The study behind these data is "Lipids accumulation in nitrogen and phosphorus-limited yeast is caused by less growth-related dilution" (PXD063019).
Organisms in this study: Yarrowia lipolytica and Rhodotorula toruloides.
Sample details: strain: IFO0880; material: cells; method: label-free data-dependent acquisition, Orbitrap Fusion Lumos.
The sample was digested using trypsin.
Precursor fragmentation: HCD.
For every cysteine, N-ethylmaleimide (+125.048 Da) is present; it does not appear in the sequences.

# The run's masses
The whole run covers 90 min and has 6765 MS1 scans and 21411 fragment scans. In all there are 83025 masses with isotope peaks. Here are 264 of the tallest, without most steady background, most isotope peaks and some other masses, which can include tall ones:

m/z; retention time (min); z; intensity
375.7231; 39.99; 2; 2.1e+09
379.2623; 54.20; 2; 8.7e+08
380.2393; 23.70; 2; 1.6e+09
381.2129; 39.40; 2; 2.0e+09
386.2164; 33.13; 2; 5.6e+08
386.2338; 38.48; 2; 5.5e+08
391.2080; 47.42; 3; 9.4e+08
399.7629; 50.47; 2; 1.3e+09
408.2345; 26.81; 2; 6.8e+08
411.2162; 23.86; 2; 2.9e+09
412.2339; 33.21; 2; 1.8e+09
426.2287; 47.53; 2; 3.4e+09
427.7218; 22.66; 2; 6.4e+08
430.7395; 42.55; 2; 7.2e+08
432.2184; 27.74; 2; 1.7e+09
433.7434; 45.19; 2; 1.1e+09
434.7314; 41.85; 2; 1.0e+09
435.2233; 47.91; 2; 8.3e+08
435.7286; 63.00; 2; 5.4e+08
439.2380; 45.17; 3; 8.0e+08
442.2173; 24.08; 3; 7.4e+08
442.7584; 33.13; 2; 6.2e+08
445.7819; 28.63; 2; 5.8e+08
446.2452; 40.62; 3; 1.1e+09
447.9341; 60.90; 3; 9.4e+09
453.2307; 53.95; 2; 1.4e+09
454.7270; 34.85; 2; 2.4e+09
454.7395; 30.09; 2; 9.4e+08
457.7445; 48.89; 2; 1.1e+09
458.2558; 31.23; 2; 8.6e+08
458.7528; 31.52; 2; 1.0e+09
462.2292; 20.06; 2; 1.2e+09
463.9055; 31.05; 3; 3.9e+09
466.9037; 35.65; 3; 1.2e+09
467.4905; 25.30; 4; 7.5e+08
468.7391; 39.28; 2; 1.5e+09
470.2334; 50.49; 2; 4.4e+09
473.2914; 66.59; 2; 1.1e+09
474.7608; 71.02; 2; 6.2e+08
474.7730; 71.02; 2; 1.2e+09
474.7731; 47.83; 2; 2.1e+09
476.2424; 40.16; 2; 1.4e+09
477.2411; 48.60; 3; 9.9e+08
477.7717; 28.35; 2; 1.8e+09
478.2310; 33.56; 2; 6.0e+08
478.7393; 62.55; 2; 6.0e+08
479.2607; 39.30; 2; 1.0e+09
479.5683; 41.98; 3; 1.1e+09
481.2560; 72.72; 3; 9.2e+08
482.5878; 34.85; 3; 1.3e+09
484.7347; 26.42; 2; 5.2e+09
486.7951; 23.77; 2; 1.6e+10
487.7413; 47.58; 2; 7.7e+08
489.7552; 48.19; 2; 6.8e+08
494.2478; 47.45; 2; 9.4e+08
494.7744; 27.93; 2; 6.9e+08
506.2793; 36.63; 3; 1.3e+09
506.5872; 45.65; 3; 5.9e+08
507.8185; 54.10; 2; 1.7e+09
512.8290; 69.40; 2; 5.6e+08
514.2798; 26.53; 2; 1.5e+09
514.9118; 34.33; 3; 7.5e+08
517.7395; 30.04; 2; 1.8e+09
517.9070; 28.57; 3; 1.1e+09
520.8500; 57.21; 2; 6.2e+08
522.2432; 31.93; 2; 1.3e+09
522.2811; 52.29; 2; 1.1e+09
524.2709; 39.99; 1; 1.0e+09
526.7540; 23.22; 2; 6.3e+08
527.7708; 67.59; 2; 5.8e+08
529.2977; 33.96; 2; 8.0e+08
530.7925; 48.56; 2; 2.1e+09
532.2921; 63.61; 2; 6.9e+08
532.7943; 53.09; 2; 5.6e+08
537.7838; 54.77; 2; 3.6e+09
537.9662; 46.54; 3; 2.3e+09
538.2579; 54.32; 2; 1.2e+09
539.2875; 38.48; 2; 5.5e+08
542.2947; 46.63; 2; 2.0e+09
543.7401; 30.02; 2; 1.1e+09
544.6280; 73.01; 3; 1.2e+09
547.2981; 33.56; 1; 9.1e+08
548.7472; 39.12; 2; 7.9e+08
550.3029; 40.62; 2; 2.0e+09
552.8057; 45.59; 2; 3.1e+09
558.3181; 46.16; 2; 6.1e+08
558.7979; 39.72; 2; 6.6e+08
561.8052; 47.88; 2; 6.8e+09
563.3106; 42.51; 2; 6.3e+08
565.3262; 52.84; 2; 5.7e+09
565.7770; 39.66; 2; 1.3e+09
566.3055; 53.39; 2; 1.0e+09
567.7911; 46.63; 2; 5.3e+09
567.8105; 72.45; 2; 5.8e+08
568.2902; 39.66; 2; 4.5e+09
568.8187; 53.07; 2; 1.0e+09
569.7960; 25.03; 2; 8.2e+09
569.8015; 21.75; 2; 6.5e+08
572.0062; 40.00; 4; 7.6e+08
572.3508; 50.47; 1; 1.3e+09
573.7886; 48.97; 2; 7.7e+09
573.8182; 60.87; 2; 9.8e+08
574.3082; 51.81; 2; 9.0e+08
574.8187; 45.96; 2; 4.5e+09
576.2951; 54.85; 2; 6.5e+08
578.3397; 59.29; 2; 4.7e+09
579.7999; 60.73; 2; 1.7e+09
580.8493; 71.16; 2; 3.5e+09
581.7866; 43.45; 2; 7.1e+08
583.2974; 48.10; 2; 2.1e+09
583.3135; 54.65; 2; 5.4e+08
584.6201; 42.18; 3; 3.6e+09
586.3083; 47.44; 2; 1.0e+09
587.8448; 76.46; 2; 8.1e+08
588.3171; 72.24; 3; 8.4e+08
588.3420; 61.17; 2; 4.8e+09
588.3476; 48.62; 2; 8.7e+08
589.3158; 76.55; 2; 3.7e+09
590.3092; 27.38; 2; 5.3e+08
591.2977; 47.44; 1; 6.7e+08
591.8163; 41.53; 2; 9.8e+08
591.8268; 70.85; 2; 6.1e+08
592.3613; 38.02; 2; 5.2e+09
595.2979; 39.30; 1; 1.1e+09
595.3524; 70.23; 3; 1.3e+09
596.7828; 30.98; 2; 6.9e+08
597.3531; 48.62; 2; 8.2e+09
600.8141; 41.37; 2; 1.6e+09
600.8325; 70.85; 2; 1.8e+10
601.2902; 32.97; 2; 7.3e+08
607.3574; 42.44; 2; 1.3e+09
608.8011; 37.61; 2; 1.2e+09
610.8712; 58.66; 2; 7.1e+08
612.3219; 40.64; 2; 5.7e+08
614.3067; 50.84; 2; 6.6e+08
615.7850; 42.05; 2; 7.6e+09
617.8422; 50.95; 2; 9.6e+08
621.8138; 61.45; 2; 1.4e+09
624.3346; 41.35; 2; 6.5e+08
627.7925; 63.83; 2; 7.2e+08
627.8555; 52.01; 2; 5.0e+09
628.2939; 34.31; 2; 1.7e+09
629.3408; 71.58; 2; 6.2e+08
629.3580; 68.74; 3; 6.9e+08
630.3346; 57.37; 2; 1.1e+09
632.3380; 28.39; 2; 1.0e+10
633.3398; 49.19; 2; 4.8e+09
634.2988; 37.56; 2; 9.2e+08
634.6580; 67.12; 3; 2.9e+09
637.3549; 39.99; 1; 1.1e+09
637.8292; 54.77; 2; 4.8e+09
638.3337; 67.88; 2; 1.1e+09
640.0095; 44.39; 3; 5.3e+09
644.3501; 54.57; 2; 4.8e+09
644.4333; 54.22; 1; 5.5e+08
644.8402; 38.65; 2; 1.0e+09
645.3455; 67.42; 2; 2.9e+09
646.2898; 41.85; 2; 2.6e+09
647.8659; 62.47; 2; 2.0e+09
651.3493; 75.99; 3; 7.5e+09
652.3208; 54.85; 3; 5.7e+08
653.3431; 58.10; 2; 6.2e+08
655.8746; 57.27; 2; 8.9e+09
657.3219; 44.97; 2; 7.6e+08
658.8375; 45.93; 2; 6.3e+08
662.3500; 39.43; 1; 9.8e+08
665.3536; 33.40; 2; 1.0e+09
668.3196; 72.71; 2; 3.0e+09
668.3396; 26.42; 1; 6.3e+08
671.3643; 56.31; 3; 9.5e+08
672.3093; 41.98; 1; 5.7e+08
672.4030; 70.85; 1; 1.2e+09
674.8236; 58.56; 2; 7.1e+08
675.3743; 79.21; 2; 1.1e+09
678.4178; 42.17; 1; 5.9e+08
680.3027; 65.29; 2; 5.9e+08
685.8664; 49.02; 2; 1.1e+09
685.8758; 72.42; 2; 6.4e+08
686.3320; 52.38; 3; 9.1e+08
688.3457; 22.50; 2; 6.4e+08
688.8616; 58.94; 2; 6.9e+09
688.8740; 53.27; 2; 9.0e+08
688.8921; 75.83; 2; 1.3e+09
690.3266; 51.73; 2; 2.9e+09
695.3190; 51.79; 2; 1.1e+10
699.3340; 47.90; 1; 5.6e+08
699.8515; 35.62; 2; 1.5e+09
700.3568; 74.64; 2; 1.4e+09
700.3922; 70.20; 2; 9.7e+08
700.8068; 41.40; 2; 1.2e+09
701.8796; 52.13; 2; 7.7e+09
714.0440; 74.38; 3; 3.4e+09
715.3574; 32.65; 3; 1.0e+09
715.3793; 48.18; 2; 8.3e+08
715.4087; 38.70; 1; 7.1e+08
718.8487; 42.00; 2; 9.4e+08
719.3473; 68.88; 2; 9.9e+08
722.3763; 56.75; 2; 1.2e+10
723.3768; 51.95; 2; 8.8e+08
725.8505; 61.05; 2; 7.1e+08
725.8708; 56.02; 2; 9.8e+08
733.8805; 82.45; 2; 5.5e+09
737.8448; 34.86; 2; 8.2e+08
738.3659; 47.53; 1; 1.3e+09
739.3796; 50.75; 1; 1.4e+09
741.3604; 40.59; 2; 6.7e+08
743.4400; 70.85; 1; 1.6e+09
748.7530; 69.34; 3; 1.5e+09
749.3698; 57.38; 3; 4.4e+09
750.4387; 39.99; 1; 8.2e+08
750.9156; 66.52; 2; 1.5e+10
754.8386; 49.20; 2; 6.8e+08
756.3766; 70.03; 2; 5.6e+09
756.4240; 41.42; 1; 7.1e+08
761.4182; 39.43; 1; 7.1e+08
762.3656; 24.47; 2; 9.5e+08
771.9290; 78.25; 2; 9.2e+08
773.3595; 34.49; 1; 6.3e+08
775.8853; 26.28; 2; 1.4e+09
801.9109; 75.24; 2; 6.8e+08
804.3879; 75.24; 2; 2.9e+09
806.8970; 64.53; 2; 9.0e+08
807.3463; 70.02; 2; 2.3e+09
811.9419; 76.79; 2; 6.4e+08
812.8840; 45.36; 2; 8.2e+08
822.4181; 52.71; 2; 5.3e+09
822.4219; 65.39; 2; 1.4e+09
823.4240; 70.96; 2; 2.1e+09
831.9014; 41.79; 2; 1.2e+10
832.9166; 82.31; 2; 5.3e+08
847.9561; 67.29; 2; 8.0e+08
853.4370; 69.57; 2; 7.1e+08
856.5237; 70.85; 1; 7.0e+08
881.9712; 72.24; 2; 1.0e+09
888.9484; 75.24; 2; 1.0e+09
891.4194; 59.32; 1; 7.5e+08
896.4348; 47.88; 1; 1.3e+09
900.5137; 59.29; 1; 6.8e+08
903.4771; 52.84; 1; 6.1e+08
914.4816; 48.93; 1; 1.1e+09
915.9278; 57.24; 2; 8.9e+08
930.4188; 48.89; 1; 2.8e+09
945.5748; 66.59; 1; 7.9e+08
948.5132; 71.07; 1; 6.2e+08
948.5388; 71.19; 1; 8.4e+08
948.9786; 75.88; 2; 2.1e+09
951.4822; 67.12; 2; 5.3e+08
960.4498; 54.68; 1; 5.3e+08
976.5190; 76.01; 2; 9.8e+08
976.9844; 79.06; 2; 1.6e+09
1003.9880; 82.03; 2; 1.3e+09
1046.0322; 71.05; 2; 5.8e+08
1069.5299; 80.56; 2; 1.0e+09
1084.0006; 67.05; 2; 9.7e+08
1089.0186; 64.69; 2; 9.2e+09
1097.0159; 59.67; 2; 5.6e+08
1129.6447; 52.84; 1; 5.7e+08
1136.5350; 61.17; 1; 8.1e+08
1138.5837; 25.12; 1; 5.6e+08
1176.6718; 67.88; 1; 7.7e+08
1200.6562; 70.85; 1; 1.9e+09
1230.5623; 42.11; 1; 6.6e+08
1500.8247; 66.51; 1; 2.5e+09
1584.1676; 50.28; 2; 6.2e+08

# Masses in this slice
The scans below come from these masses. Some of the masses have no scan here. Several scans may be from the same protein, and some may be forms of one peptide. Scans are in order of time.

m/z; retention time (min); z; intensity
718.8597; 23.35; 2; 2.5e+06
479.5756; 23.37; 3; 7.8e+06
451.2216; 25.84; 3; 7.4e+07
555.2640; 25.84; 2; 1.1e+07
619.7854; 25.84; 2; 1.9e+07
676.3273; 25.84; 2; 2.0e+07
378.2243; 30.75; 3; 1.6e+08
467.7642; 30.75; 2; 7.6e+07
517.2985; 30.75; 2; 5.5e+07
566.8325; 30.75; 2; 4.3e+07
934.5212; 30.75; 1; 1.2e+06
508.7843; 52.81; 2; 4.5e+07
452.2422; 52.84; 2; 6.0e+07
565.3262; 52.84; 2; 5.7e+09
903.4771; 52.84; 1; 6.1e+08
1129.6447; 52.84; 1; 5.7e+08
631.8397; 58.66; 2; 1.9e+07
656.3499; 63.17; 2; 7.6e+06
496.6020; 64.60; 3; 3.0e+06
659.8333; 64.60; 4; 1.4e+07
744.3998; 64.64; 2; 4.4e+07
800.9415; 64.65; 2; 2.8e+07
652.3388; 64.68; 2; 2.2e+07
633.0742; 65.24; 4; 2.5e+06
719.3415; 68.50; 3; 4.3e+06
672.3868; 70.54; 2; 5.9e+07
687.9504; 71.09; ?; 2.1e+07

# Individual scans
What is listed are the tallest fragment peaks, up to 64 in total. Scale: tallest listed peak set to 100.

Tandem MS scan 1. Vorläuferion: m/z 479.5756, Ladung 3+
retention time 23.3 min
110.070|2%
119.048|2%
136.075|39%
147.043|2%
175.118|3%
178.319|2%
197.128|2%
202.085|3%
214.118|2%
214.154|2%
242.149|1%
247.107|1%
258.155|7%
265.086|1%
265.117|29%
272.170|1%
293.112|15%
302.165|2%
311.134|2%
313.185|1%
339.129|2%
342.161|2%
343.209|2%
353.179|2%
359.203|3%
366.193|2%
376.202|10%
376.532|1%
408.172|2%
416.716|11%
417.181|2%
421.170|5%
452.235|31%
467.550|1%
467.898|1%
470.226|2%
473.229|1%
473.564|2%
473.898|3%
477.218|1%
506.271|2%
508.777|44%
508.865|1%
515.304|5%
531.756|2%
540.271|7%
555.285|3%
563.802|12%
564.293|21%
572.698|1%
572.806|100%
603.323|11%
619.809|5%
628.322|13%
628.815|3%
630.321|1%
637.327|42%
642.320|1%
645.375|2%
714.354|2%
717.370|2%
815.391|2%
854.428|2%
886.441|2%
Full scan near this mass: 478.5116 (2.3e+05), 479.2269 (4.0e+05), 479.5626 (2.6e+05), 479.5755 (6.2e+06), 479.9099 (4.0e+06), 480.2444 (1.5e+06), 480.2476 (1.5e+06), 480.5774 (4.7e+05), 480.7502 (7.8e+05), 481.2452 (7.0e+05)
Call: YEQLATTDRPSR (confident)
From: Putative ATP-binding cassette ABC transporter (FGENESH: predicted gene_6.318, A0A0K3CG85)
Fragment annotation: y1 (175.118), y3 (359.203), y4 (515.304), y4++ (258.155), y6++ (366.193), y7++ (416.716), y8++ (452.235), y9++ (508.777), y10++ (572.806), y11++ (637.327), b2 (293.112), b3 (421.170), y6-NH3 (714.354), y7-NH3 (815.391), y8-NH3 (886.441), y10-H2O++ (563.802), y10-NH3++ (564.293), y11-H2O++ (628.322), y11-NH3++ (628.815), a2 (265.117), precursor-NH3+++ (473.898), QL-CO internal (214.154), QL internal (242.149), QLA internal (313.185), Y immonium (136.075)

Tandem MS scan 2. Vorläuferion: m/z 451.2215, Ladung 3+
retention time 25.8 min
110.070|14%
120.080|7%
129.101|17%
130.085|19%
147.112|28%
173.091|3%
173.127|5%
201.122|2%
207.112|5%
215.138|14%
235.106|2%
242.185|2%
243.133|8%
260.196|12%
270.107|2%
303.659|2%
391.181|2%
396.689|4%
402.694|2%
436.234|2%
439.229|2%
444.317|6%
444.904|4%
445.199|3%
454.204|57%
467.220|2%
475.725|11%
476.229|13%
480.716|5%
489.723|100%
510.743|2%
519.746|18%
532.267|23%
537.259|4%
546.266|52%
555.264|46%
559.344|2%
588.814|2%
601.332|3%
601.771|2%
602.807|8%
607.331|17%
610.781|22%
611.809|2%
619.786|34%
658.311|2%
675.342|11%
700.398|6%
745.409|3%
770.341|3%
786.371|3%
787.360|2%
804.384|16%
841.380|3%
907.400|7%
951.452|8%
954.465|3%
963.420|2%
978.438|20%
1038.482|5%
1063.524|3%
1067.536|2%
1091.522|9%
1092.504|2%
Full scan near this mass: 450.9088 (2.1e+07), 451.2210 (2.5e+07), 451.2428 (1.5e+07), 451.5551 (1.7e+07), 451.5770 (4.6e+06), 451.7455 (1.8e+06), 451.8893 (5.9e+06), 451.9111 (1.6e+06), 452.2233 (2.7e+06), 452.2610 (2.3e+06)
Call: IEASFEENREK (confident)
From: V-type proton ATPase subunit G (FGENESH: predicted gene_9.102, A0A0K3CKD6)
Fragment annotation: y1 (147.112), y5 (675.342), y6 (804.384), y6++ (402.694), y7 (951.452), y7++ (476.229), y8 (1038.482), y8++ (519.746), y9++ (555.264), y10++ (619.786), b2 (243.133), y1-H2O (129.101), y1-NH3 (130.085), y5-NH3 (658.311), y6-H2O (786.371), y6-NH3 (787.360), y7-H2O++ (467.220), y8-H2O++ (510.743), y9-NH3 (1092.504), y10-H2O++ (610.781), a2 (215.138), SF-CO internal (207.112), SF internal (235.106), F immonium (120.080)
Apparently also in the isolation window: HGRGPTGEDALLK/3 at m/z 450.91, with y2 (260.196), y4 (444.317), y5 (559.344), y7 (745.409), b9 (907.400), b10 (978.438), b11 (1091.522)

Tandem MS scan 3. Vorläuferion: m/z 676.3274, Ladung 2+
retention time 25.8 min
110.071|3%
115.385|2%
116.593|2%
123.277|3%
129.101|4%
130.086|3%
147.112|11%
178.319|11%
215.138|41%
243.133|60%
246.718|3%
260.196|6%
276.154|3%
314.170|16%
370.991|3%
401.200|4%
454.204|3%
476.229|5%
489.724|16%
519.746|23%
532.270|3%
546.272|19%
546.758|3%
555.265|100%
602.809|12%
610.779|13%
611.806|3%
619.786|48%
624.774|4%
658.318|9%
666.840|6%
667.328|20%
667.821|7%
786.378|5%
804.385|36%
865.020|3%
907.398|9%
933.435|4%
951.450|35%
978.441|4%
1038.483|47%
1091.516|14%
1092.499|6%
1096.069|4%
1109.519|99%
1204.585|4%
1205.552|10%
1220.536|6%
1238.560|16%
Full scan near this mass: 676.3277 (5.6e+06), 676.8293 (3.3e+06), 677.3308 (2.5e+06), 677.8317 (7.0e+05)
The same neutral mass as scan 2, in a different charge state and at about the same time. The peaks in common include scan 2's y1, y6, y7, y7++, y8, y8++, y9++ and y10++.
Call: IEASFEENREK (confident)
From: V-type proton ATPase subunit G (FGENESH: predicted gene_9.102, A0A0K3CKD6)
Fragment annotation: y1 (147.112), y2 (276.154), y6 (804.385), y7 (951.450), y7++ (476.229), y8 (1038.483), y8++ (519.746), y9 (1109.519), y9++ (555.265), y10 (1238.560), y10++ (619.786), b2 (243.133), b3 (314.170), b4 (401.200), b10 (1205.552), y1-H2O (129.101), y1-NH3 (130.086), y5-NH3 (658.318), y6-H2O (786.378), y7-H2O (933.435), y9-H2O (1091.516), y9-NH3 (1092.499), y10-H2O (1220.536), y10-H2O++ (610.779), a2 (215.138), precursor-H2O++ (667.328), precursor-NH3++ (667.821)

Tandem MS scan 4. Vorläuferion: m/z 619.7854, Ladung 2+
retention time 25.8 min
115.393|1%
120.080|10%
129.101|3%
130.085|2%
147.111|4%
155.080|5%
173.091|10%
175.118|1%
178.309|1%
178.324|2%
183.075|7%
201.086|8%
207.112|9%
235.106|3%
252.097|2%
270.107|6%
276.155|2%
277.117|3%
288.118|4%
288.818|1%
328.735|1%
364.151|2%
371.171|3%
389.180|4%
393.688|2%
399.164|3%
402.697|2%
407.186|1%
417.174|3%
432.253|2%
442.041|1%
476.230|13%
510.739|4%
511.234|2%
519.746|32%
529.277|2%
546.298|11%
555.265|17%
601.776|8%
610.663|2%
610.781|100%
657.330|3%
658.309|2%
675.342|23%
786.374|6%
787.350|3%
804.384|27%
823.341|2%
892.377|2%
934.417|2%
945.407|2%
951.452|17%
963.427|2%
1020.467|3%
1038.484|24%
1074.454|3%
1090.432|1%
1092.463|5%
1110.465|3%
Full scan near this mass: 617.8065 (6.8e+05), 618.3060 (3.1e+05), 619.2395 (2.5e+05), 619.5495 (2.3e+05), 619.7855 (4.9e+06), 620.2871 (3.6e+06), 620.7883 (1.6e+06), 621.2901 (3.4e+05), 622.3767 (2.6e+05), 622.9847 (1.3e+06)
Compared with scan 3, the neutral mass is about 113.08 Da lighter. The two peak together, so the shorter may have broken off the longer in the ion source. Recurring here: scan 3's y1, y2, y6, y7, y7++, y8, y8++ and y9++. Shifted by that mass: scan 3's b3 to 201.086 (b2 here), b4 to 288.118 (b3 here), b10 to 1092.463 (b9 here).
Call: EASFEENREK (confident)
From: V-type proton ATPase subunit G (FGENESH: predicted gene_9.102, A0A0K3CKD6)
Fragment annotation: y1 (147.111), y2 (276.155), y3 (432.253), y4 (546.298), y5 (675.342), y6 (804.384), y6++ (402.697), y7 (951.452), y7++ (476.230), y8 (1038.484), y8++ (519.746), y9++ (555.265), b2 (201.086), b3 (288.118), b8 (963.427), b9 (1092.463), y1-H2O (129.101), y1-NH3 (130.085), y4-NH3 (529.277), y5-H2O (657.330), y5-NH3 (658.309), y6-H2O (786.374), y6-NH3 (787.350), y6-H2O++ (393.688), y7-NH3 (934.417), y8-H2O (1020.467), y8-H2O++ (510.739), y8-NH3++ (511.234), b2-H2O (183.075), b3-H2O (270.107), b4-H2O (417.174), b8-H2O (945.407), b9-H2O (1074.454), a2 (173.091), precursor-H2O++ (610.781), SF-CO internal (207.112), SF internal (235.106), FE internal (277.117), SFE internal (364.151), F immonium (120.080)

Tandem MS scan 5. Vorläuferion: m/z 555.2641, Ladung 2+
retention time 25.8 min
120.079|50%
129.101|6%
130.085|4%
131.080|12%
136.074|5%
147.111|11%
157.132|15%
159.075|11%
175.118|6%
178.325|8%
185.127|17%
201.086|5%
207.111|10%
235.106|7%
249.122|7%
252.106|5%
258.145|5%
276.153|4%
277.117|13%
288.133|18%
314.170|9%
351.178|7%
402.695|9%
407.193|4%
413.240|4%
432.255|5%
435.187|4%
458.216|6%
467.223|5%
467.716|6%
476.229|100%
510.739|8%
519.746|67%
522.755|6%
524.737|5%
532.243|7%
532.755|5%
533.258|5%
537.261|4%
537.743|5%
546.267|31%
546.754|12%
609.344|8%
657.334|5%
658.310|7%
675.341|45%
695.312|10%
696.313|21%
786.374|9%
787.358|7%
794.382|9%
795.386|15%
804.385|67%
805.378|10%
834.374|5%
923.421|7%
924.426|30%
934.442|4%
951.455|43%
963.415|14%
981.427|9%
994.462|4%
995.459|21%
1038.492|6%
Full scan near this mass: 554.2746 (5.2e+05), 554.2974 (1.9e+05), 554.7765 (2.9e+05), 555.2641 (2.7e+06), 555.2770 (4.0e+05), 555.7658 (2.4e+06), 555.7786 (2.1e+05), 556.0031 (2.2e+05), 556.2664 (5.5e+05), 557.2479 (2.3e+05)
Relative to scan 4, this peptide measures about 129.04 Da lighter. The two peak together, so the shorter may have broken off the longer in the ion source. Shared peaks include scan 4's y3, y5, y6, y6++, y7, y7++, y8 and y8++. Shifted by that mass: scan 4's b3 to 159.075 (b2 here), b8 to 834.374 (b7 here), b9 to 963.415 (b8 here).
Call: ASFEENREK (confident)
From: V-type proton ATPase subunit G (FGENESH: predicted gene_9.102, A0A0K3CKD6)
Fragment annotation: y1 (147.111), y2 (276.153), y3 (432.255), y5 (675.341), y6 (804.385), y6++ (402.695), y7 (951.455), y7++ (476.229), y8 (1038.492), y8++ (519.746), b2 (159.075), b4 (435.187), b7 (834.374), b8 (963.415), y1-H2O (129.101), y1-NH3 (130.085), y2-H2O (258.145), y5-H2O (657.334), y5-NH3 (658.310), y6-H2O (786.374), y6-NH3 (787.358), y7-H2O++ (467.223), y7-NH3++ (467.716), y8-H2O++ (510.739), b3-H2O (288.133), a2 (131.080), a4 (407.193), precursor-NH3++ (546.754), SF-CO internal (207.111), SF internal (235.106), FE-CO internal (249.122), FE internal (277.117), F immonium (120.079)

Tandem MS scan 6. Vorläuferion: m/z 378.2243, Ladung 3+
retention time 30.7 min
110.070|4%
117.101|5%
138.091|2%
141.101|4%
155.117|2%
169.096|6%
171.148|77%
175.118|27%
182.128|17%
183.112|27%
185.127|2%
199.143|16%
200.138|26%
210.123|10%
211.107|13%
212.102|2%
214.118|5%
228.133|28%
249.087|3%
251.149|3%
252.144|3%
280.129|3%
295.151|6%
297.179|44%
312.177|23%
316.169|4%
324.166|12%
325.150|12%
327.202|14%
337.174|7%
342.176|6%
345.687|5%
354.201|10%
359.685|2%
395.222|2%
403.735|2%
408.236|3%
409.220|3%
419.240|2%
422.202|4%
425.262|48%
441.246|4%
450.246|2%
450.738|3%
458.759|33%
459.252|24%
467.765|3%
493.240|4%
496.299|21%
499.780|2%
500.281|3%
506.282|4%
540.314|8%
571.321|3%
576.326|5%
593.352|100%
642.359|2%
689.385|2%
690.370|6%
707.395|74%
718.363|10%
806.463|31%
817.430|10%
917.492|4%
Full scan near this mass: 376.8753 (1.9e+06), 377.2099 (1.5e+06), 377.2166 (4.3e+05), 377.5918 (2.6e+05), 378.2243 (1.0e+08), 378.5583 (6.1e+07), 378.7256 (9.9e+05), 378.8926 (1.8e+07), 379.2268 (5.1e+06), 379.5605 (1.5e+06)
Call: VVQVNPALHR (confident)
From: V-type proton ATPase subunit G (FGENESH: predicted gene_9.102, A0A0K3CKD6)
Fragment annotation: y1 (175.118), y2 (312.177), y3 (425.262), y4 (496.299), y5 (593.352), y5++ (297.179), y6 (707.395), y6++ (354.201), y7 (806.463), y7++ (403.735), y8++ (467.765), b2 (199.143), b3 (327.202), b5 (540.314), y2-NH3 (295.151), y3-NH3 (408.236), y5-NH3 (576.326), y6-NH3 (690.370), y6-NH3++ (345.687), y7-NH3++ (395.222), y8-NH3 (917.492), y8-NH3++ (459.252), a2 (171.148), PA-CO internal (141.101), PA internal (169.096), AL internal (185.127), VQ-CO internal (200.138), NP internal (212.102), VN internal (214.118), VQ internal (228.133), LH internal (251.149), QVN internal (342.176), PALH internal (419.240), VQVN internal (441.246), H immonium (110.070)

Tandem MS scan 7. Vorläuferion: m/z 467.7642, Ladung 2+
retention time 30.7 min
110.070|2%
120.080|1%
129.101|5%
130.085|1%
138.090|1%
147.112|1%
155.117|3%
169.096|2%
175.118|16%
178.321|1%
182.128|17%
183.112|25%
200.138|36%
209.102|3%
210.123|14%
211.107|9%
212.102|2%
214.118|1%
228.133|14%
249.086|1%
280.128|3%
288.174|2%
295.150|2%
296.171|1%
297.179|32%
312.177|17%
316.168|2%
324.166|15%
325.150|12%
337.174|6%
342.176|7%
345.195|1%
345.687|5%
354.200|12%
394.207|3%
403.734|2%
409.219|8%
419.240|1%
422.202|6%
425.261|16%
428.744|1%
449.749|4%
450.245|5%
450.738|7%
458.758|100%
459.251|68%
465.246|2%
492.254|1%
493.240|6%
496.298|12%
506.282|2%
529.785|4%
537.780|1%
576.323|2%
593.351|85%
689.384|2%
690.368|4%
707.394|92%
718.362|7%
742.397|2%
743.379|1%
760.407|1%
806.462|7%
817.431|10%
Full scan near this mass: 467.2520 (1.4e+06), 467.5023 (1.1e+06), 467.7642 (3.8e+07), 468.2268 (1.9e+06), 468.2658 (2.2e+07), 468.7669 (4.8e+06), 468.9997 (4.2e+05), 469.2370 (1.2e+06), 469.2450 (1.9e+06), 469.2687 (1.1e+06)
Against scan 6, the neutral mass is about 198.14 Da lighter. The two peak together, so the shorter may have broken off the longer in the ion source. Shared peaks include that scan's y3, y4, y5, y5++, y6, y6++, y7 and y7++. Moved by the same mass: scan 6's b5 to 342.176 (b3 here).
Call: QVNPALHR (confident)
From: V-type proton ATPase subunit G (FGENESH: predicted gene_9.102, A0A0K3CKD6)
Fragment annotation: y1 (175.118), y2 (312.177), y3 (425.261), y4 (496.298), y5 (593.351), y5++ (297.179), y6 (707.394), y6++ (354.200), y7 (806.462), y7++ (403.734), b2 (228.133), b3 (342.176), b7 (760.407), y2-NH3 (295.150), y5-NH3 (576.323), y6-NH3 (690.368), y6-NH3++ (345.687), b2-H2O (210.123), b2-NH3 (211.107), b3-H2O (324.166), b3-NH3 (325.150), b4-NH3 (422.202), b5-H2O (492.254), b5-NH3 (493.240), b7-H2O (742.397), b7-NH3 (743.379), a2 (200.138), precursor-H2O++ (458.758), precursor-NH3++ (459.251), PA internal (169.096), NP internal (212.102), VN internal (214.118), PALH internal (419.240), H immonium (110.070)

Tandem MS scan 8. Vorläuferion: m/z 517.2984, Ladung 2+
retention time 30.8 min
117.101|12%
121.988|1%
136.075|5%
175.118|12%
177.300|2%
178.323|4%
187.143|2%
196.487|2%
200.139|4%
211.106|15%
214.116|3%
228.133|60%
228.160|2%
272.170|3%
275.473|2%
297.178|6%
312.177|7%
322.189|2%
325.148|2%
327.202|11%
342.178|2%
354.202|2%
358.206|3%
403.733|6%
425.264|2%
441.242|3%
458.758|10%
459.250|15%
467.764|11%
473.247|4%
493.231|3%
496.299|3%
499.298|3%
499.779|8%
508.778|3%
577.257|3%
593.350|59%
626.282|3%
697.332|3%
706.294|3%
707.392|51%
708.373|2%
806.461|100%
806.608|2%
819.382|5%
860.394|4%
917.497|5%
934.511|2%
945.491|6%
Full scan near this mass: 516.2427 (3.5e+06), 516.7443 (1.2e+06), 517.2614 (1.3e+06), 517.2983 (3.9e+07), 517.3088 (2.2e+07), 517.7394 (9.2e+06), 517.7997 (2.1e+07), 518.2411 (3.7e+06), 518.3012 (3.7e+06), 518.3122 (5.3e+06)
Compared with scan 7, this peptide measures about 99.07 Da heavier. The two peak together, so the shorter may have broken off the longer in the ion source. Shared peaks include that scan's y3, y4, y5, y5++, y6, y6++, y7 and y7++. Shifted by that mass: scan 7's b2 to 327.202 (b3 here), b3 to 441.242 (b4 here).
Call: VQVNPALHR (confident)
From: V-type proton ATPase subunit G (FGENESH: predicted gene_9.102, A0A0K3CKD6)
Fragment annotation: y1 (175.118), y2 (312.177), y3 (425.264), y4 (496.299), y5 (593.350), y5++ (297.178), y6 (707.392), y6++ (354.202), y7 (806.461), y7++ (403.733), y8 (934.511), y8++ (467.764), b2 (228.133), b3 (327.202), b4 (441.242), y8-NH3 (917.497), y8-NH3++ (459.250), b2-NH3 (211.106), a2 (200.139), precursor-NH3++ (508.778), VN internal (214.116), ALH internal (322.189), QVN internal (342.178)

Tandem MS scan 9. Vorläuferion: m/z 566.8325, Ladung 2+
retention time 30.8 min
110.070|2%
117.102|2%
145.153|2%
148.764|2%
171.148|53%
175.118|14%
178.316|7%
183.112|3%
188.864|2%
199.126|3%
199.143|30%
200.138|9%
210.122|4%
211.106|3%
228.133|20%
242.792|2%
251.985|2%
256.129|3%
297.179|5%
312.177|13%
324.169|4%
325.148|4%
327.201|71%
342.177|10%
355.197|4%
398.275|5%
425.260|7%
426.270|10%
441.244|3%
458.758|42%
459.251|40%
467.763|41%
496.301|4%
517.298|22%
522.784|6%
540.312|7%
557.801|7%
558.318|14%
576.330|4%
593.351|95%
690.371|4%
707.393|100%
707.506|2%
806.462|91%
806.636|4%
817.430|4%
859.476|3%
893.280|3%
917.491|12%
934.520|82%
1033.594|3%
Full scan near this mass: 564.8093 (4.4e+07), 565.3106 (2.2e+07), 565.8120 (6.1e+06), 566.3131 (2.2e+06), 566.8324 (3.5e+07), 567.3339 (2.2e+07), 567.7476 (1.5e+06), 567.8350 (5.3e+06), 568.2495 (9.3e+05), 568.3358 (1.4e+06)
The same neutral mass as scan 6, at another charge and at about the same time. The peaks in common include scan 6's y2, y3, y4, y5, y5++, y6, y7 and y8++.
Call: VVQVNPALHR (confident)
From: V-type proton ATPase subunit G (FGENESH: predicted gene_9.102, A0A0K3CKD6)
Fragment annotation: y1 (175.118), y2 (312.177), y3 (425.260), y4 (496.301), y5 (593.351), y5++ (297.179), y6 (707.393), y7 (806.462), y8 (934.520), y8++ (467.763), y9 (1033.594), y9++ (517.298), b2 (199.143), b3 (327.201), b4 (426.270), b5 (540.312), y5-NH3 (576.330), y6-NH3 (690.371), y8-NH3 (917.491), y8-NH3++ (459.251), a2 (171.148), a4 (398.275), precursor-NH3++ (558.318), VQ-CO internal (200.138), VQ internal (228.133), QVN internal (342.177), VQVN internal (441.244), H immonium (110.070)

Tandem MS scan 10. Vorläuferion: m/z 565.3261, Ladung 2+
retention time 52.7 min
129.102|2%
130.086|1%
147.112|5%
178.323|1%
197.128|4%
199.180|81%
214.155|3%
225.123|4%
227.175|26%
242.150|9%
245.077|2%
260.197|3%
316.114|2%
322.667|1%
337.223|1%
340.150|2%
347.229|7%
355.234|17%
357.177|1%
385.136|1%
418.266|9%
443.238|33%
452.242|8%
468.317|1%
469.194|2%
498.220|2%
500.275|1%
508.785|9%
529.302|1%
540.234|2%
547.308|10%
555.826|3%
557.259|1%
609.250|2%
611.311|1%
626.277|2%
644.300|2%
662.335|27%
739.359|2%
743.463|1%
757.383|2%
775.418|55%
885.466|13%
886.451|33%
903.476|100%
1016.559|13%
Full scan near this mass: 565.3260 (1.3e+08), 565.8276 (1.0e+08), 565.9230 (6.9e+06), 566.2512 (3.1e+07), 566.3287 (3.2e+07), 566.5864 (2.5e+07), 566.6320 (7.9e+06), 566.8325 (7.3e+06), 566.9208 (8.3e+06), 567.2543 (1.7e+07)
Call: IIQLDEASIK (confident)
From: Xylose reductase (FGENESH: predicted gene_11.74, A0A0K3CLY8)
Fragment annotation: y1 (147.112), y2 (260.197), y3 (347.229), y4 (418.266), y5 (547.308), y6 (662.335), y7 (775.418), y8 (903.476), y8++ (452.242), y9 (1016.559), y9++ (508.785), b2 (227.175), b3 (355.234), b4 (468.317), y1-H2O (129.102), y1-NH3 (130.086), y5-H2O (529.302), y6-H2O++ (322.667), y8-H2O (885.466), y8-NH3 (886.451), y8-H2O++ (443.238), y9-NH3++ (500.275), b3-H2O (337.223), a2 (199.180), IQ-CO internal (214.155), IQ internal (242.150), DE internal (245.077), DEA internal (316.114), QLD internal (357.177)

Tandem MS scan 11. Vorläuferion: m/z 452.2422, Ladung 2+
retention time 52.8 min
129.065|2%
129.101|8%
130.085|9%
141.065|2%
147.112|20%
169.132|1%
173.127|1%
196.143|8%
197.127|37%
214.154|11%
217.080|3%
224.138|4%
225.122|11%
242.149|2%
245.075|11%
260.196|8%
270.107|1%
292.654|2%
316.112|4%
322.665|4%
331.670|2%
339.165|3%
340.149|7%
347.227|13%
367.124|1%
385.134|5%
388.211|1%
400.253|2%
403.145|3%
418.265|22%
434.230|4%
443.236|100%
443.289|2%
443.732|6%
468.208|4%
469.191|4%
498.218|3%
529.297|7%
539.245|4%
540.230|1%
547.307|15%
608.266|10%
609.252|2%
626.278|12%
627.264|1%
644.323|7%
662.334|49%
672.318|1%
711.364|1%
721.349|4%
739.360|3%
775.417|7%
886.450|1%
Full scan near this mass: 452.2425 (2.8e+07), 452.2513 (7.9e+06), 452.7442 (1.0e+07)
Compared with scan 10, this peptide measures about 226.17 Da lighter. The two peak together, so the shorter may have broken off the longer in the ion source. The peaks in common include that scan's y1, y2, y3, y4, y5, y6 and y7. Moved by the same mass: scan 10's b4 to 242.149 (b2 here).
Call: QLDEASIK (confident)
From: Xylose reductase (FGENESH: predicted gene_11.74, A0A0K3CLY8)
Fragment annotation: y1 (147.112), y2 (260.196), y3 (347.227), y4 (418.265), y5 (547.307), y6 (662.334), y6++ (331.670), y7 (775.417), y7++ (388.211), b2 (242.149), y1-H2O (129.101), y1-NH3 (130.085), y4-H2O (400.253), y5-H2O (529.297), y6-H2O (644.323), y6-H2O++ (322.665), b2-H2O (224.138), b2-NH3 (225.122), b3-H2O (339.165), b3-NH3 (340.149), b4-H2O (468.208), b4-NH3 (469.191), b5-H2O (539.245), b5-NH3 (540.230), b6-H2O (626.278), b6-NH3 (627.264), b7-H2O (739.360), a2 (214.154), precursor-H2O++ (443.236), precursor-NH3++ (443.732), DE-CO internal (217.080), DE internal (245.075), DEA internal (316.112), DEAS internal (403.145)

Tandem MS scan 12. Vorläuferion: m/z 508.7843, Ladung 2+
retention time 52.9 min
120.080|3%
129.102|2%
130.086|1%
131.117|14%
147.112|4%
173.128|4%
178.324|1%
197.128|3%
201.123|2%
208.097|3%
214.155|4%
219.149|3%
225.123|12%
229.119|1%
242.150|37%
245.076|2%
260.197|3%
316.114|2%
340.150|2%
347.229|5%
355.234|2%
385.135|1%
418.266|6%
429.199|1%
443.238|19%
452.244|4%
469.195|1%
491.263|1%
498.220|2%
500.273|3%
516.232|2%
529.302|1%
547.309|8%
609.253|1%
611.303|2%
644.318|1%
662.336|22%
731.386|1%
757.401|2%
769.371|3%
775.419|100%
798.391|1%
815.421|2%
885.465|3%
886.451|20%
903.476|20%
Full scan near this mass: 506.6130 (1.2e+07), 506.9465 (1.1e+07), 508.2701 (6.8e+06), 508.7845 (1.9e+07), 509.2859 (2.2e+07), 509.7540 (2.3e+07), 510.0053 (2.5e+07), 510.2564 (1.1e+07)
Against scan 10, this peptide measures about 113.08 Da lighter. The peaks in common include that scan's y2, y3, y4, y5, y6, y7, y8 and y8++. Moved by the same mass: scan 10's b3 to 242.150 (b2 here), b4 to 355.234 (b3 here).
Call: IQLDEASIK (confident)
From: Xylose reductase (FGENESH: predicted gene_11.74, A0A0K3CLY8)
Fragment annotation: y1 (147.112), y2 (260.197), y3 (347.229), y4 (418.266), y5 (547.309), y6 (662.336), y7 (775.419), y8 (903.476), y8++ (452.244), b2 (242.150), b3 (355.234), y1-H2O (129.102), y1-NH3 (130.086), y4-NH3++ (201.123), y5-H2O (529.302), y6-H2O (644.318), y8-H2O (885.465), y8-NH3 (886.451), y8-H2O++ (443.238), b2-NH3 (225.123), a2 (214.155), precursor-NH3++ (500.273), LD internal (229.119), DE internal (245.076), DEA internal (316.114), LDEA internal (429.199)

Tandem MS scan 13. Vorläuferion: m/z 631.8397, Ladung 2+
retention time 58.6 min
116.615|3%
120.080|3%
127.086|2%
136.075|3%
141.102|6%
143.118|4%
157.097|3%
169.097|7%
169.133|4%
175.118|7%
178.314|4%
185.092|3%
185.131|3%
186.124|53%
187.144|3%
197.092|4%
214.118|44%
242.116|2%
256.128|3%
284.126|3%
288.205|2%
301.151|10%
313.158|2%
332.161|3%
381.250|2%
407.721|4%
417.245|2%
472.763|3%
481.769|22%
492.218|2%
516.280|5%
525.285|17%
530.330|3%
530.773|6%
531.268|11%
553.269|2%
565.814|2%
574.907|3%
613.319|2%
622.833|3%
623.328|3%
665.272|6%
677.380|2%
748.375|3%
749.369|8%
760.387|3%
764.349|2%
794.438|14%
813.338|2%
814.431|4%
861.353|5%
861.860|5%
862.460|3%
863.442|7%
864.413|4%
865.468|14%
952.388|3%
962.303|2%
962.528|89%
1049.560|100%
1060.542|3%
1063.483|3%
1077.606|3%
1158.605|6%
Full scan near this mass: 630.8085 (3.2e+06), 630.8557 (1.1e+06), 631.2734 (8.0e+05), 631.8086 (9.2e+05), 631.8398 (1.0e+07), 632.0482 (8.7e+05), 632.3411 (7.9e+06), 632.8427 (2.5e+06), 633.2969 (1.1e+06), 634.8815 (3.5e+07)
Call: NVSPAYTLLER (confident)
From: Putative ATP-binding cassette ABC transporter (FGENESH: predicted gene_6.318, A0A0K3CG85)
Fragment annotation: y1 (175.118), y3 (417.245), y4 (530.330), y6 (794.438), y7 (865.468), y8 (962.528), y8++ (481.769), y9 (1049.560), y9++ (525.285), b2 (214.118), b3 (301.151), y8-H2O++ (472.763), y9-H2O++ (516.280), y10-H2O++ (565.814), b2-NH3 (197.092), b3-NH3 (284.126), a2 (186.124), precursor-H2O++ (622.833), precursor-NH3++ (623.328), PA-CO internal (141.102), SP-CO internal (157.097), PA internal (169.097), SP internal (185.092), SPA internal (256.128), PAY internal (332.161), Y immonium (136.075)

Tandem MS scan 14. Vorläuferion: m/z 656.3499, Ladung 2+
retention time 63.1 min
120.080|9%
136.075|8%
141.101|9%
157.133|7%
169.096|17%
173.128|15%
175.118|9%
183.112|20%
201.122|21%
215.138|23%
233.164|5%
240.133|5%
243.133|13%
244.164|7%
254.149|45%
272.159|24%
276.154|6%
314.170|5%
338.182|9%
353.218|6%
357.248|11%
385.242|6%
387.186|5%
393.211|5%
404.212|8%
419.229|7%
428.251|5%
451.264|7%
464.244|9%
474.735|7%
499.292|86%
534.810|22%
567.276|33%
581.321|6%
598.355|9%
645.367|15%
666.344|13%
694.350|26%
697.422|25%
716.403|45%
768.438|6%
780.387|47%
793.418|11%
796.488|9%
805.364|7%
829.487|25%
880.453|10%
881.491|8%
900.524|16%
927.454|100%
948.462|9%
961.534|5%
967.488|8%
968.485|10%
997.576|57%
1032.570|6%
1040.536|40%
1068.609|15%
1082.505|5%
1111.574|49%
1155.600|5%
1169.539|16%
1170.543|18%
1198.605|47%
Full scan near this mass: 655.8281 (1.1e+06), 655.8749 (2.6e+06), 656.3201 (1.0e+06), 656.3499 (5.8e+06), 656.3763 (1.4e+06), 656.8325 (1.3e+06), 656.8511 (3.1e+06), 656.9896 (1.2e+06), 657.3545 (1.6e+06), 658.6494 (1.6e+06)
Call: ISALFNVYQEK (confident)
From: Putative ATP-binding cassette ABC transporter (FGENESH: predicted gene_6.318, A0A0K3CG85)
Fragment annotation: y2 (276.154), y3 (404.212), y4 (567.276), y5 (666.344), y6 (780.387), y7 (927.454), y8 (1040.536), y9 (1111.574), y10 (1198.605), b2 (201.122), b3 (272.159), b4 (385.242), y3-NH3 (387.186), b2-H2O (183.112), b3-H2O (254.149), a2 (173.128), a3 (244.164), a4 (357.248), SALF internal (419.229), F immonium (120.080), Y immonium (136.075)
Apparently also in the isolation window: EIAPAIANSGVLR/2 at m/z 655.87, with y1 (175.118), b2 (243.133), b3 (314.170), y6 (645.367), y7 (716.403), y8 (829.487), y9 (900.524), y10 (997.576), y11 (1068.609)

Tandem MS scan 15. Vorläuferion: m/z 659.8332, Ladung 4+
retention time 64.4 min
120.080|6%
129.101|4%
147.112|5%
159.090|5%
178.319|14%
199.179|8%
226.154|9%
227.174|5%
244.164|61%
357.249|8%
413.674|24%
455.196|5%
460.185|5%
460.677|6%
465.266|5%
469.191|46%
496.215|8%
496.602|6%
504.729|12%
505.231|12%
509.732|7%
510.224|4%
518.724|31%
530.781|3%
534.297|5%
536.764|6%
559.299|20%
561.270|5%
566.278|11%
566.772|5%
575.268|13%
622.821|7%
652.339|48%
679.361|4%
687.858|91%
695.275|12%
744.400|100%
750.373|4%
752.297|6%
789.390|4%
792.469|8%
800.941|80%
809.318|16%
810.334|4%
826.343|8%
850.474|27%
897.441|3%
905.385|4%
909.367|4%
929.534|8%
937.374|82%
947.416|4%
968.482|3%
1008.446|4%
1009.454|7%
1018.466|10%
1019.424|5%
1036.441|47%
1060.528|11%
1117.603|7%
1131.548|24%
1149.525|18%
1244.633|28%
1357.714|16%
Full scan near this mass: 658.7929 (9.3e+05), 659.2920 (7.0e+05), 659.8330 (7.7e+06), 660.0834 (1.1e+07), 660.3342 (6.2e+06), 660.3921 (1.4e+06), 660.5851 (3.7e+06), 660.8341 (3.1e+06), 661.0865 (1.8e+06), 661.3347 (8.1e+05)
Call: AENHGADGGQVLIAWGMHGGHAIIPK (confident)
From: Xylose reductase (FGENESH: predicted gene_11.74, A0A0K3CLY8)
Fragment annotation: y1 (147.112), y2 (244.164), y3 (357.249), y8 (792.469), y9 (929.534), y9++ (465.266), y11 (1117.603), y11++ (559.299), y12++ (652.339), y13++ (687.858), y14++ (744.400), y14+++ (496.602), y15++ (800.941), y15+++ (534.297), y16++ (850.474), b7 (695.275), b8 (752.297), b9 (809.318), b10 (937.374), b10++ (469.191), b11 (1036.441), b11++ (518.724), b12 (1149.525), b12++ (575.268), y1-H2O (129.101), y2-H2O (226.154), b10-H2O++ (460.185), b10-NH3++ (460.677), b11-NH3 (1019.424), a11 (1008.446), LI-CO internal (199.179), LI internal (227.174), W immonium (159.090)

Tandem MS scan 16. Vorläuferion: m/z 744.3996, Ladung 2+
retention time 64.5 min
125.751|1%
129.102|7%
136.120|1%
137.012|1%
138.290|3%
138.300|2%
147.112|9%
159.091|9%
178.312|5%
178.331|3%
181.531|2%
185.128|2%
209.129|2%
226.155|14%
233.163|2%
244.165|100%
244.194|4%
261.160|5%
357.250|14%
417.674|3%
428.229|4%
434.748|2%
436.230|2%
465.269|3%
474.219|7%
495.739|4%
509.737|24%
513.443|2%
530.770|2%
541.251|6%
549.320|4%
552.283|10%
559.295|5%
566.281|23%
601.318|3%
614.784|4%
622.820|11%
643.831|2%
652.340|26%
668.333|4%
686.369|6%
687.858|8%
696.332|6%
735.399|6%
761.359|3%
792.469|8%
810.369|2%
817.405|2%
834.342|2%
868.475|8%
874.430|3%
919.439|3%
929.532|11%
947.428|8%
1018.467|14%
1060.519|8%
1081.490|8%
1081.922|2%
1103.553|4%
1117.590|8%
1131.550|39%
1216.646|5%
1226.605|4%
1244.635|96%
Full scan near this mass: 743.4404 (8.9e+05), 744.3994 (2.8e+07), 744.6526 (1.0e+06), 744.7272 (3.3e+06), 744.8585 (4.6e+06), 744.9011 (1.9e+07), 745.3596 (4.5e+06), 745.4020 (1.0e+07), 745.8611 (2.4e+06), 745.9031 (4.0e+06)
Compared with scan 15, the neutral mass is about 1148.52 Da lighter. The two peak together, so the shorter may have broken off the longer in the ion source. The peaks in common include scan 15's y3, y8, y9, y9++, y11, y11++, y12++ and y13++.
Call: IAWGMHGGHAIIPK (confident)
From: Xylose reductase (FGENESH: predicted gene_11.74, A0A0K3CLY8)
Fragment annotation: y1 (147.112), y2 (244.165), y3 (357.250), y8 (792.469), y9 (929.532), y9++ (465.269), y11 (1117.590), y11++ (559.295), y12++ (652.340), y13++ (687.858), b2 (185.128), b4 (428.229), b6 (696.332), b8 (810.369), b9 (947.428), b9++ (474.219), b10 (1018.467), b10++ (509.737), b11 (1131.550), b11++ (566.281), b12 (1244.635), b12++ (622.820), y1-H2O (129.102), y2-H2O (226.155), y12-NH3++ (643.831), a6 (668.333), a9 (919.439), a11 (1103.553), a12 (1216.646), precursor-H2O++ (735.399), W immonium (159.091)

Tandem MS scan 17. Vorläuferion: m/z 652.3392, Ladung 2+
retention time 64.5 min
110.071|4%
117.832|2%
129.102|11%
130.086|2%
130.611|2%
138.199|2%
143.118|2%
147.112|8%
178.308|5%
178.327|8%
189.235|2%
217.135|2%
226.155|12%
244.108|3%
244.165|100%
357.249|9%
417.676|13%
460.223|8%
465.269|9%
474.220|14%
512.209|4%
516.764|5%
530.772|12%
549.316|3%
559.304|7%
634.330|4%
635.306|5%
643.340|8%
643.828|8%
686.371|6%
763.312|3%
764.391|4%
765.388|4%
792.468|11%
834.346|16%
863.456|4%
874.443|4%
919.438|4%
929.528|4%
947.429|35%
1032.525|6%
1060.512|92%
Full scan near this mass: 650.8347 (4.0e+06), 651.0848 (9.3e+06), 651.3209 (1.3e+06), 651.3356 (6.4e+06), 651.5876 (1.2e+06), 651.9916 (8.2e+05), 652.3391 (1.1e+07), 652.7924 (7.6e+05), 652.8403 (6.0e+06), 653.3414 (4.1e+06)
Compared with scan 16, the neutral mass is about 184.12 Da lighter. Shared peaks include that scan's y1, y2, y3, y8, y9, y9++ and y11++. Shifted by that mass, divided by the ion's charge: scan 16's b4 to 244.108 (b2 here), b6 to 512.209 (b4 here), b9 to 763.312 (b7 here), b10 to 834.346 (b8 here), b10++ to 417.676 (b8++ here).
Call: WGMHGGHAIIPK (confident)
From: Xylose reductase (FGENESH: predicted gene_11.74, A0A0K3CLY8)
Fragment annotation: y1 (147.112), y2 (244.165), y3 (357.249), y8 (792.468), y9 (929.528), y9++ (465.269), y11++ (559.304), b2 (244.108), b4 (512.209), b7 (763.312), b8 (834.346), b8++ (417.676), b9 (947.429), b9++ (474.220), b10 (1060.512), y1-H2O (129.102), y1-NH3 (130.086), y2-H2O (226.155), a9 (919.438), a10 (1032.525), precursor-H2O++ (643.340), precursor-NH3++ (643.828), H immonium (110.071)

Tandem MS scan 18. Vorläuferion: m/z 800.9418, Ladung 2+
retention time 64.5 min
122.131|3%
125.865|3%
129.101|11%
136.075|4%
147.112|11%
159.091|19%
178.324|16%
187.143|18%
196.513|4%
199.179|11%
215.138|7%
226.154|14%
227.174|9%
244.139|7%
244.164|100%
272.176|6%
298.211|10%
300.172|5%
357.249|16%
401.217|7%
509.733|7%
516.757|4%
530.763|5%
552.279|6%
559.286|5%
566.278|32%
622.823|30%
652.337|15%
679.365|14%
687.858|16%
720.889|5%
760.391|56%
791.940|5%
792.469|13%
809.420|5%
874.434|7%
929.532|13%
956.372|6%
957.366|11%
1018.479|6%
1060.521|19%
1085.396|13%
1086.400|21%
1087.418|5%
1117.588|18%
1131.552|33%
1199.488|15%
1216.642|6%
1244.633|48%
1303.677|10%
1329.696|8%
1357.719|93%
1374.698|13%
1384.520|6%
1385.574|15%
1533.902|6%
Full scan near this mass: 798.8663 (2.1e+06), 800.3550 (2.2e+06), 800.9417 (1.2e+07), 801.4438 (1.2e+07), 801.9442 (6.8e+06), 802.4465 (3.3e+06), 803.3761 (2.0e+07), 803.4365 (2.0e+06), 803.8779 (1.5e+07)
Compared with scan 16, the neutral mass is about 113.08 Da heavier. The two peak together, so the shorter may have broken off the longer in the ion source. Recurring here: scan 16's y1, y2, y3, y8, y9, y11, y12++ and y13++. Shifted by that mass, divided by the ion's charge: scan 16's b2 to 298.211 (b3 here), b6 to 809.420 (b7 here), b9 to 1060.521 (b10 here), b9++ to 530.763 (b10++ here), b10 to 1131.552 (b11 here).
Call: LIAWGMHGGHAIIPK (confident)
From: Xylose reductase (FGENESH: predicted gene_11.74, A0A0K3CLY8)
Fragment annotation: y1 (147.112), y2 (244.164), y3 (357.249), y8 (792.469), y9 (929.532), y11 (1117.588), y12 (1303.677), y12++ (652.337), y13 (1374.698), y13++ (687.858), b2 (227.174), b3 (298.211), b7 (809.420), b10 (1060.521), b10++ (530.763), b11 (1131.552), b11++ (566.278), b12 (1244.633), b12++ (622.823), b13 (1357.719), b13++ (679.365), y1-H2O (129.101), y2-H2O (226.154), a2 (199.179), a12 (1216.642), precursor-H2O++ (791.940), W immonium (159.091)

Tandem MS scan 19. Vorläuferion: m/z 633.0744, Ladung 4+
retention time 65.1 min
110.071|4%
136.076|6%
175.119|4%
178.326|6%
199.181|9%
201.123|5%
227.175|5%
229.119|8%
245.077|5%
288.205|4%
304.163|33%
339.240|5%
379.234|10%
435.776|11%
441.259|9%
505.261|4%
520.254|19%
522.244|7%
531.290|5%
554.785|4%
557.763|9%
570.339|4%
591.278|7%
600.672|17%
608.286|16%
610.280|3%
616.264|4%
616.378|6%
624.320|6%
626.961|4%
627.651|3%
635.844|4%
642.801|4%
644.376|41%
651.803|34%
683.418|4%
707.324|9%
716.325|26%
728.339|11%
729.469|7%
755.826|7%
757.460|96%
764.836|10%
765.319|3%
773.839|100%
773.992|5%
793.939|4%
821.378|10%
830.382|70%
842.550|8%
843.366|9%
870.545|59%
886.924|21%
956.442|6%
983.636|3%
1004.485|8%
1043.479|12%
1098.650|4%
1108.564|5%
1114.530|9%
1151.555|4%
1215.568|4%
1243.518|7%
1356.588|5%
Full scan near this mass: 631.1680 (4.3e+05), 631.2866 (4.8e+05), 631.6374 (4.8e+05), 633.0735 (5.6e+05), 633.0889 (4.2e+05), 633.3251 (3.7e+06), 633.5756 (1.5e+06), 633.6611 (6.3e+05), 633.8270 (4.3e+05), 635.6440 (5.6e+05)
Call: LRSSSILILDESTASLDHATDER (confident)
From: Putative ATP-binding cassette ABC transporter (FGENESH: predicted gene_6.318, A0A0K3CG85)
Fragment annotation: y1 (175.119), y2 (304.163), y5 (591.278), y6 (728.339), y7 (843.366), y8 (956.442), y9 (1043.479), y9++ (522.244), y10++ (557.763), y11 (1215.568), y11++ (608.286), y12++ (651.803), y13++ (716.325), y14++ (773.839), y15++ (830.382), y16++ (886.924), b5 (531.290), b6 (644.376), b7 (757.460), b7++ (379.234), b8 (870.545), b8++ (435.776), b9 (983.636), b10 (1098.650), y12-H2O++ (642.801), y13-H2O++ (707.324), y14-H2O++ (764.836), y14-NH3++ (765.319), y15-H2O++ (821.378), a6 (616.378), a7 (729.469), a8 (842.550), IL-CO internal (199.181), SI internal (201.123), IL internal (227.175), LD internal (229.119), DE internal (245.077), H immonium (110.071)

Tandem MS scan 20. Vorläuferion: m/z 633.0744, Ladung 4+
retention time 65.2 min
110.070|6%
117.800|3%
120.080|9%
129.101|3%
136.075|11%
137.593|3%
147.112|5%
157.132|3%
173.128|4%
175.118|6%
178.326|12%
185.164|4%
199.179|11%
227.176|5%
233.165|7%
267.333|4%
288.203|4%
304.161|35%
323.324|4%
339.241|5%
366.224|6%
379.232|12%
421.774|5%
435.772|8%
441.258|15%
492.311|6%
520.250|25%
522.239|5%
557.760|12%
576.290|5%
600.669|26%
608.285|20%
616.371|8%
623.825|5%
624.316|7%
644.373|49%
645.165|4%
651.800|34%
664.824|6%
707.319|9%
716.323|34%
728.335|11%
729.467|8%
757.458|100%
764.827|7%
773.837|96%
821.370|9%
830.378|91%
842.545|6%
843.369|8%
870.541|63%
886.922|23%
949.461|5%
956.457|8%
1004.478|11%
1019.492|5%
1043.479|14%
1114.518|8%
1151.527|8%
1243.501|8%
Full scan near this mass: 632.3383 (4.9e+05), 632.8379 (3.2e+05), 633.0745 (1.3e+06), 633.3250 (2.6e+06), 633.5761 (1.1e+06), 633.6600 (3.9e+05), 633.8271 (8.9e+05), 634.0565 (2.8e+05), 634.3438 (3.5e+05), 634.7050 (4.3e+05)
Same precursor as scan 19 and at about the same time. Recurring here: that scan's y9++, y10++, y11++, y12++, y13++, y14++, y15++ and y16++.
Call: LRSSSILILDESTASLDHATDER (confident)
From: Putative ATP-binding cassette ABC transporter (FGENESH: predicted gene_6.318, A0A0K3CG85)
Fragment annotation: y1 (175.118), y2 (304.161), y6 (728.335), y7 (843.369), y8 (956.457), y9 (1043.479), y9++ (522.239), y10 (1114.518), y10++ (557.760), y11++ (608.285), y12++ (651.800), y13++ (716.323), y14++ (773.837), y15++ (830.378), y16++ (886.922), b6 (644.373), b7 (757.458), b7++ (379.232), b8 (870.541), b8++ (435.772), b9++ (492.311), y13-H2O++ (707.319), y14-H2O++ (764.827), y15-H2O++ (821.370), a7 (729.467), a8 (842.545), IL-CO internal (199.179), IL internal (227.176), H immonium (110.070)

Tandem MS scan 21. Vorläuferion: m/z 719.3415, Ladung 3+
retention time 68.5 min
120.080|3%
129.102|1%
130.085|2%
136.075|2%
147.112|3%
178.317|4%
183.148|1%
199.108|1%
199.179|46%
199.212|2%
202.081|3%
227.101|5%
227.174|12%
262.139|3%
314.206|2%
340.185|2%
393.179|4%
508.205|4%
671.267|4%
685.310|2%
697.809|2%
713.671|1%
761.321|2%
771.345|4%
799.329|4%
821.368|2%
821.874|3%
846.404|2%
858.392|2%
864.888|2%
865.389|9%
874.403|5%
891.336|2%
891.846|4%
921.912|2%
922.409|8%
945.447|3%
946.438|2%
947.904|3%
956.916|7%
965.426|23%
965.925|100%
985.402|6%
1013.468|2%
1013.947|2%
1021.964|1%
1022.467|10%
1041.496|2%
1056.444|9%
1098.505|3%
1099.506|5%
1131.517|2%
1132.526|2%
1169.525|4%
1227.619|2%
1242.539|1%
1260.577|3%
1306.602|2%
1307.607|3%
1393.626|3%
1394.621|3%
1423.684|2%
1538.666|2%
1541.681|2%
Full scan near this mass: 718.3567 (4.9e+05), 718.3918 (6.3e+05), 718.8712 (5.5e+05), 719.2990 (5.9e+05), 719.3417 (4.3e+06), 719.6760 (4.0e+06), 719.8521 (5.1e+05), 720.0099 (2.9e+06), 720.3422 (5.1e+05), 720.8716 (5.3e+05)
Call: LISNSTFSHIAWQYDMDK (confident)
From: Proteophosphoglycan 5 (AAT19DRAFT_12216, A0A2T0AFM0)
Fragment annotation: y1 (147.112), y2 (262.139), y3 (393.179), y4 (508.205), y5 (671.267), y6 (799.329), y7 (985.402), y8 (1056.444), y9 (1169.525), y11 (1393.626), y13++ (821.368), y14++ (864.888), y15++ (921.912), y16++ (965.426), y17++ (1021.964), b2 (227.174), b3 (314.206), y1-H2O (129.102), y1-NH3 (130.085), y16-NH3++ (956.916), a2 (199.179), precursor-NH3+++ (713.671), SN internal (202.081), F immonium (120.080), Y immonium (136.075), y13++ iso1 (821.874), y11 iso1 (1394.621)

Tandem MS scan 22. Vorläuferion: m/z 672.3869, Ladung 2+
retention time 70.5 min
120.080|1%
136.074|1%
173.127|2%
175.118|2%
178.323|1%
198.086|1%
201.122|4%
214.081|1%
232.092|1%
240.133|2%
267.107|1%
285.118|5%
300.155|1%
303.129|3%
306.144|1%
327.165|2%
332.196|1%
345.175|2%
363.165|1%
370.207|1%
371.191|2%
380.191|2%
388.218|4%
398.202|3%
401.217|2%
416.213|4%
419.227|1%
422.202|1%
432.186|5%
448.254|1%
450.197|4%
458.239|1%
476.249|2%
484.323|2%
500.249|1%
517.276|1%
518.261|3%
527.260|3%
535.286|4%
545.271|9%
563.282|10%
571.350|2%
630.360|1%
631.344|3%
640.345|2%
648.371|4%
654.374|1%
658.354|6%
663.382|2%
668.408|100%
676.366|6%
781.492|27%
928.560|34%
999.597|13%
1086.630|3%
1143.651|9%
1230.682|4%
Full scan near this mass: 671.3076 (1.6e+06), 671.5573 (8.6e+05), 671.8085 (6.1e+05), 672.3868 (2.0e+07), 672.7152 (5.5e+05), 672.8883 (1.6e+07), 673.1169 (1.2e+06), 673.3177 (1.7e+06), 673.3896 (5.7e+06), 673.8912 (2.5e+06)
Call: LSGSAFLPSPVIR (confident)
From: Putative ATP-binding cassette ABC transporter (FGENESH: predicted gene_6.318, A0A0K3CG85)
Fragment annotation: y1 (175.118), y4 (484.323), y5 (571.350), y6 (668.408), y7 (781.492), y8 (928.560), y9 (999.597), y10 (1086.630), y11 (1143.651), y12 (1230.682), b2 (201.122), b4 (345.175), b5 (416.213), b6 (563.282), b7 (676.366), b3-H2O (240.133), b4-H2O (327.165), b5-H2O (398.202), b6-H2O (545.271), b7-H2O (658.354), a2 (173.127), a5 (388.218), a6 (535.286), a7 (648.371), precursor-H2O++ (663.382), SGS-H2O internal (214.081), SGS internal (232.092), SGSA internal (303.129), SAF internal (306.144), AFL internal (332.196), GSAF internal (363.165), SAFL internal (419.227), F immonium (120.080)

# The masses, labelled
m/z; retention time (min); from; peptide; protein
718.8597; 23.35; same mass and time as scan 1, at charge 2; YEQLATTDRPSR; Putative ATP-binding cassette ABC transporter (A0A0K3CG85)
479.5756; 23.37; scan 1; YEQLATTDRPSR; Putative ATP-binding cassette ABC transporter (A0A0K3CG85)
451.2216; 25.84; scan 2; IEASFEENREK; V-type proton ATPase subunit G (A0A0K3CKD6)
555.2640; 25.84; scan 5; ASFEENREK; V-type proton ATPase subunit G (A0A0K3CKD6)
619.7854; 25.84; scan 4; EASFEENREK; V-type proton ATPase subunit G (A0A0K3CKD6)
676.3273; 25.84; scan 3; IEASFEENREK; V-type proton ATPase subunit G (A0A0K3CKD6)
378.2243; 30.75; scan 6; VVQVNPALHR; V-type proton ATPase subunit G (A0A0K3CKD6)
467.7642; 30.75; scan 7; QVNPALHR; V-type proton ATPase subunit G (A0A0K3CKD6)
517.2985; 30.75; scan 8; VQVNPALHR; V-type proton ATPase subunit G (A0A0K3CKD6)
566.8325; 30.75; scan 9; VVQVNPALHR; V-type proton ATPase subunit G (A0A0K3CKD6)
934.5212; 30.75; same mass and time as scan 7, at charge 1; QVNPALHR; V-type proton ATPase subunit G (A0A0K3CKD6)
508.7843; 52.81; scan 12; IQLDEASIK; Xylose reductase (A0A0K3CLY8)
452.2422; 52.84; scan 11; QLDEASIK; Xylose reductase (A0A0K3CLY8)
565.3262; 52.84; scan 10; IIQLDEASIK; Xylose reductase (A0A0K3CLY8)
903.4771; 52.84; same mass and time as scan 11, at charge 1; QLDEASIK; Xylose reductase (A0A0K3CLY8)
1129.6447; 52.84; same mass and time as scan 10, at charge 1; IIQLDEASIK; Xylose reductase (A0A0K3CLY8)
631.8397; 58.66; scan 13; NVSPAYTLLER; Putative ATP-binding cassette ABC transporter (A0A0K3CG85)
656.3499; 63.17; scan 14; ISALFNVYQEK; Putative ATP-binding cassette ABC transporter (A0A0K3CG85)
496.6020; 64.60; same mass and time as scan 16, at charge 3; IAWGMHGGHAIIPK; Xylose reductase (A0A0K3CLY8)
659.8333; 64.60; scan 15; AENHGADGGQVLIAWGMHGGHAIIPK; Xylose reductase (A0A0K3CLY8)
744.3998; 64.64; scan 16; IAWGMHGGHAIIPK; Xylose reductase (A0A0K3CLY8)
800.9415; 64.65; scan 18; LIAWGMHGGHAIIPK; Xylose reductase (A0A0K3CLY8)
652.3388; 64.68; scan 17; WGMHGGHAIIPK; Xylose reductase (A0A0K3CLY8)
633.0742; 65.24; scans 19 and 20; LRSSSILILDESTASLDHATDER; Putative ATP-binding cassette ABC transporter (A0A0K3CG85)
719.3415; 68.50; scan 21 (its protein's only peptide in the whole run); LISNSTFSHIAWQYDMDK; Proteophosphoglycan 5 (A0A2T0AFM0) (rests on one peptide)
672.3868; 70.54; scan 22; LSGSAFLPSPVIR; Putative ATP-binding cassette ABC transporter (A0A0K3CG85)
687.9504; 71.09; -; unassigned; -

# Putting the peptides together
- Scans 1, 13, 14, 19, 20 and 22: 5 peptides of Putative ATP-binding cassette ABC transporter (FGENESH: predicted gene_6.318, A0A0K3CG85). These scans cover residues 78-89, 232-242, 637-647, 856-868 and 1662-1684 of its 2179 residues.
- Scans 2, 3, 4, 5, 6, 7, 8 and 9: 6 peptides of V-type proton ATPase subunit G (FGENESH: predicted gene_9.102, A0A0K3CKD6). These scans cover residues 109-119 and 128-137 of its 143 residues.
- Scans 10, 11, 12, 15, 16, 17 and 18: 7 peptides of Xylose reductase (FGENESH: predicted gene_11.74, A0A0K3CLY8). These scans cover residues 236-261 and 274-283 of its 326 residues.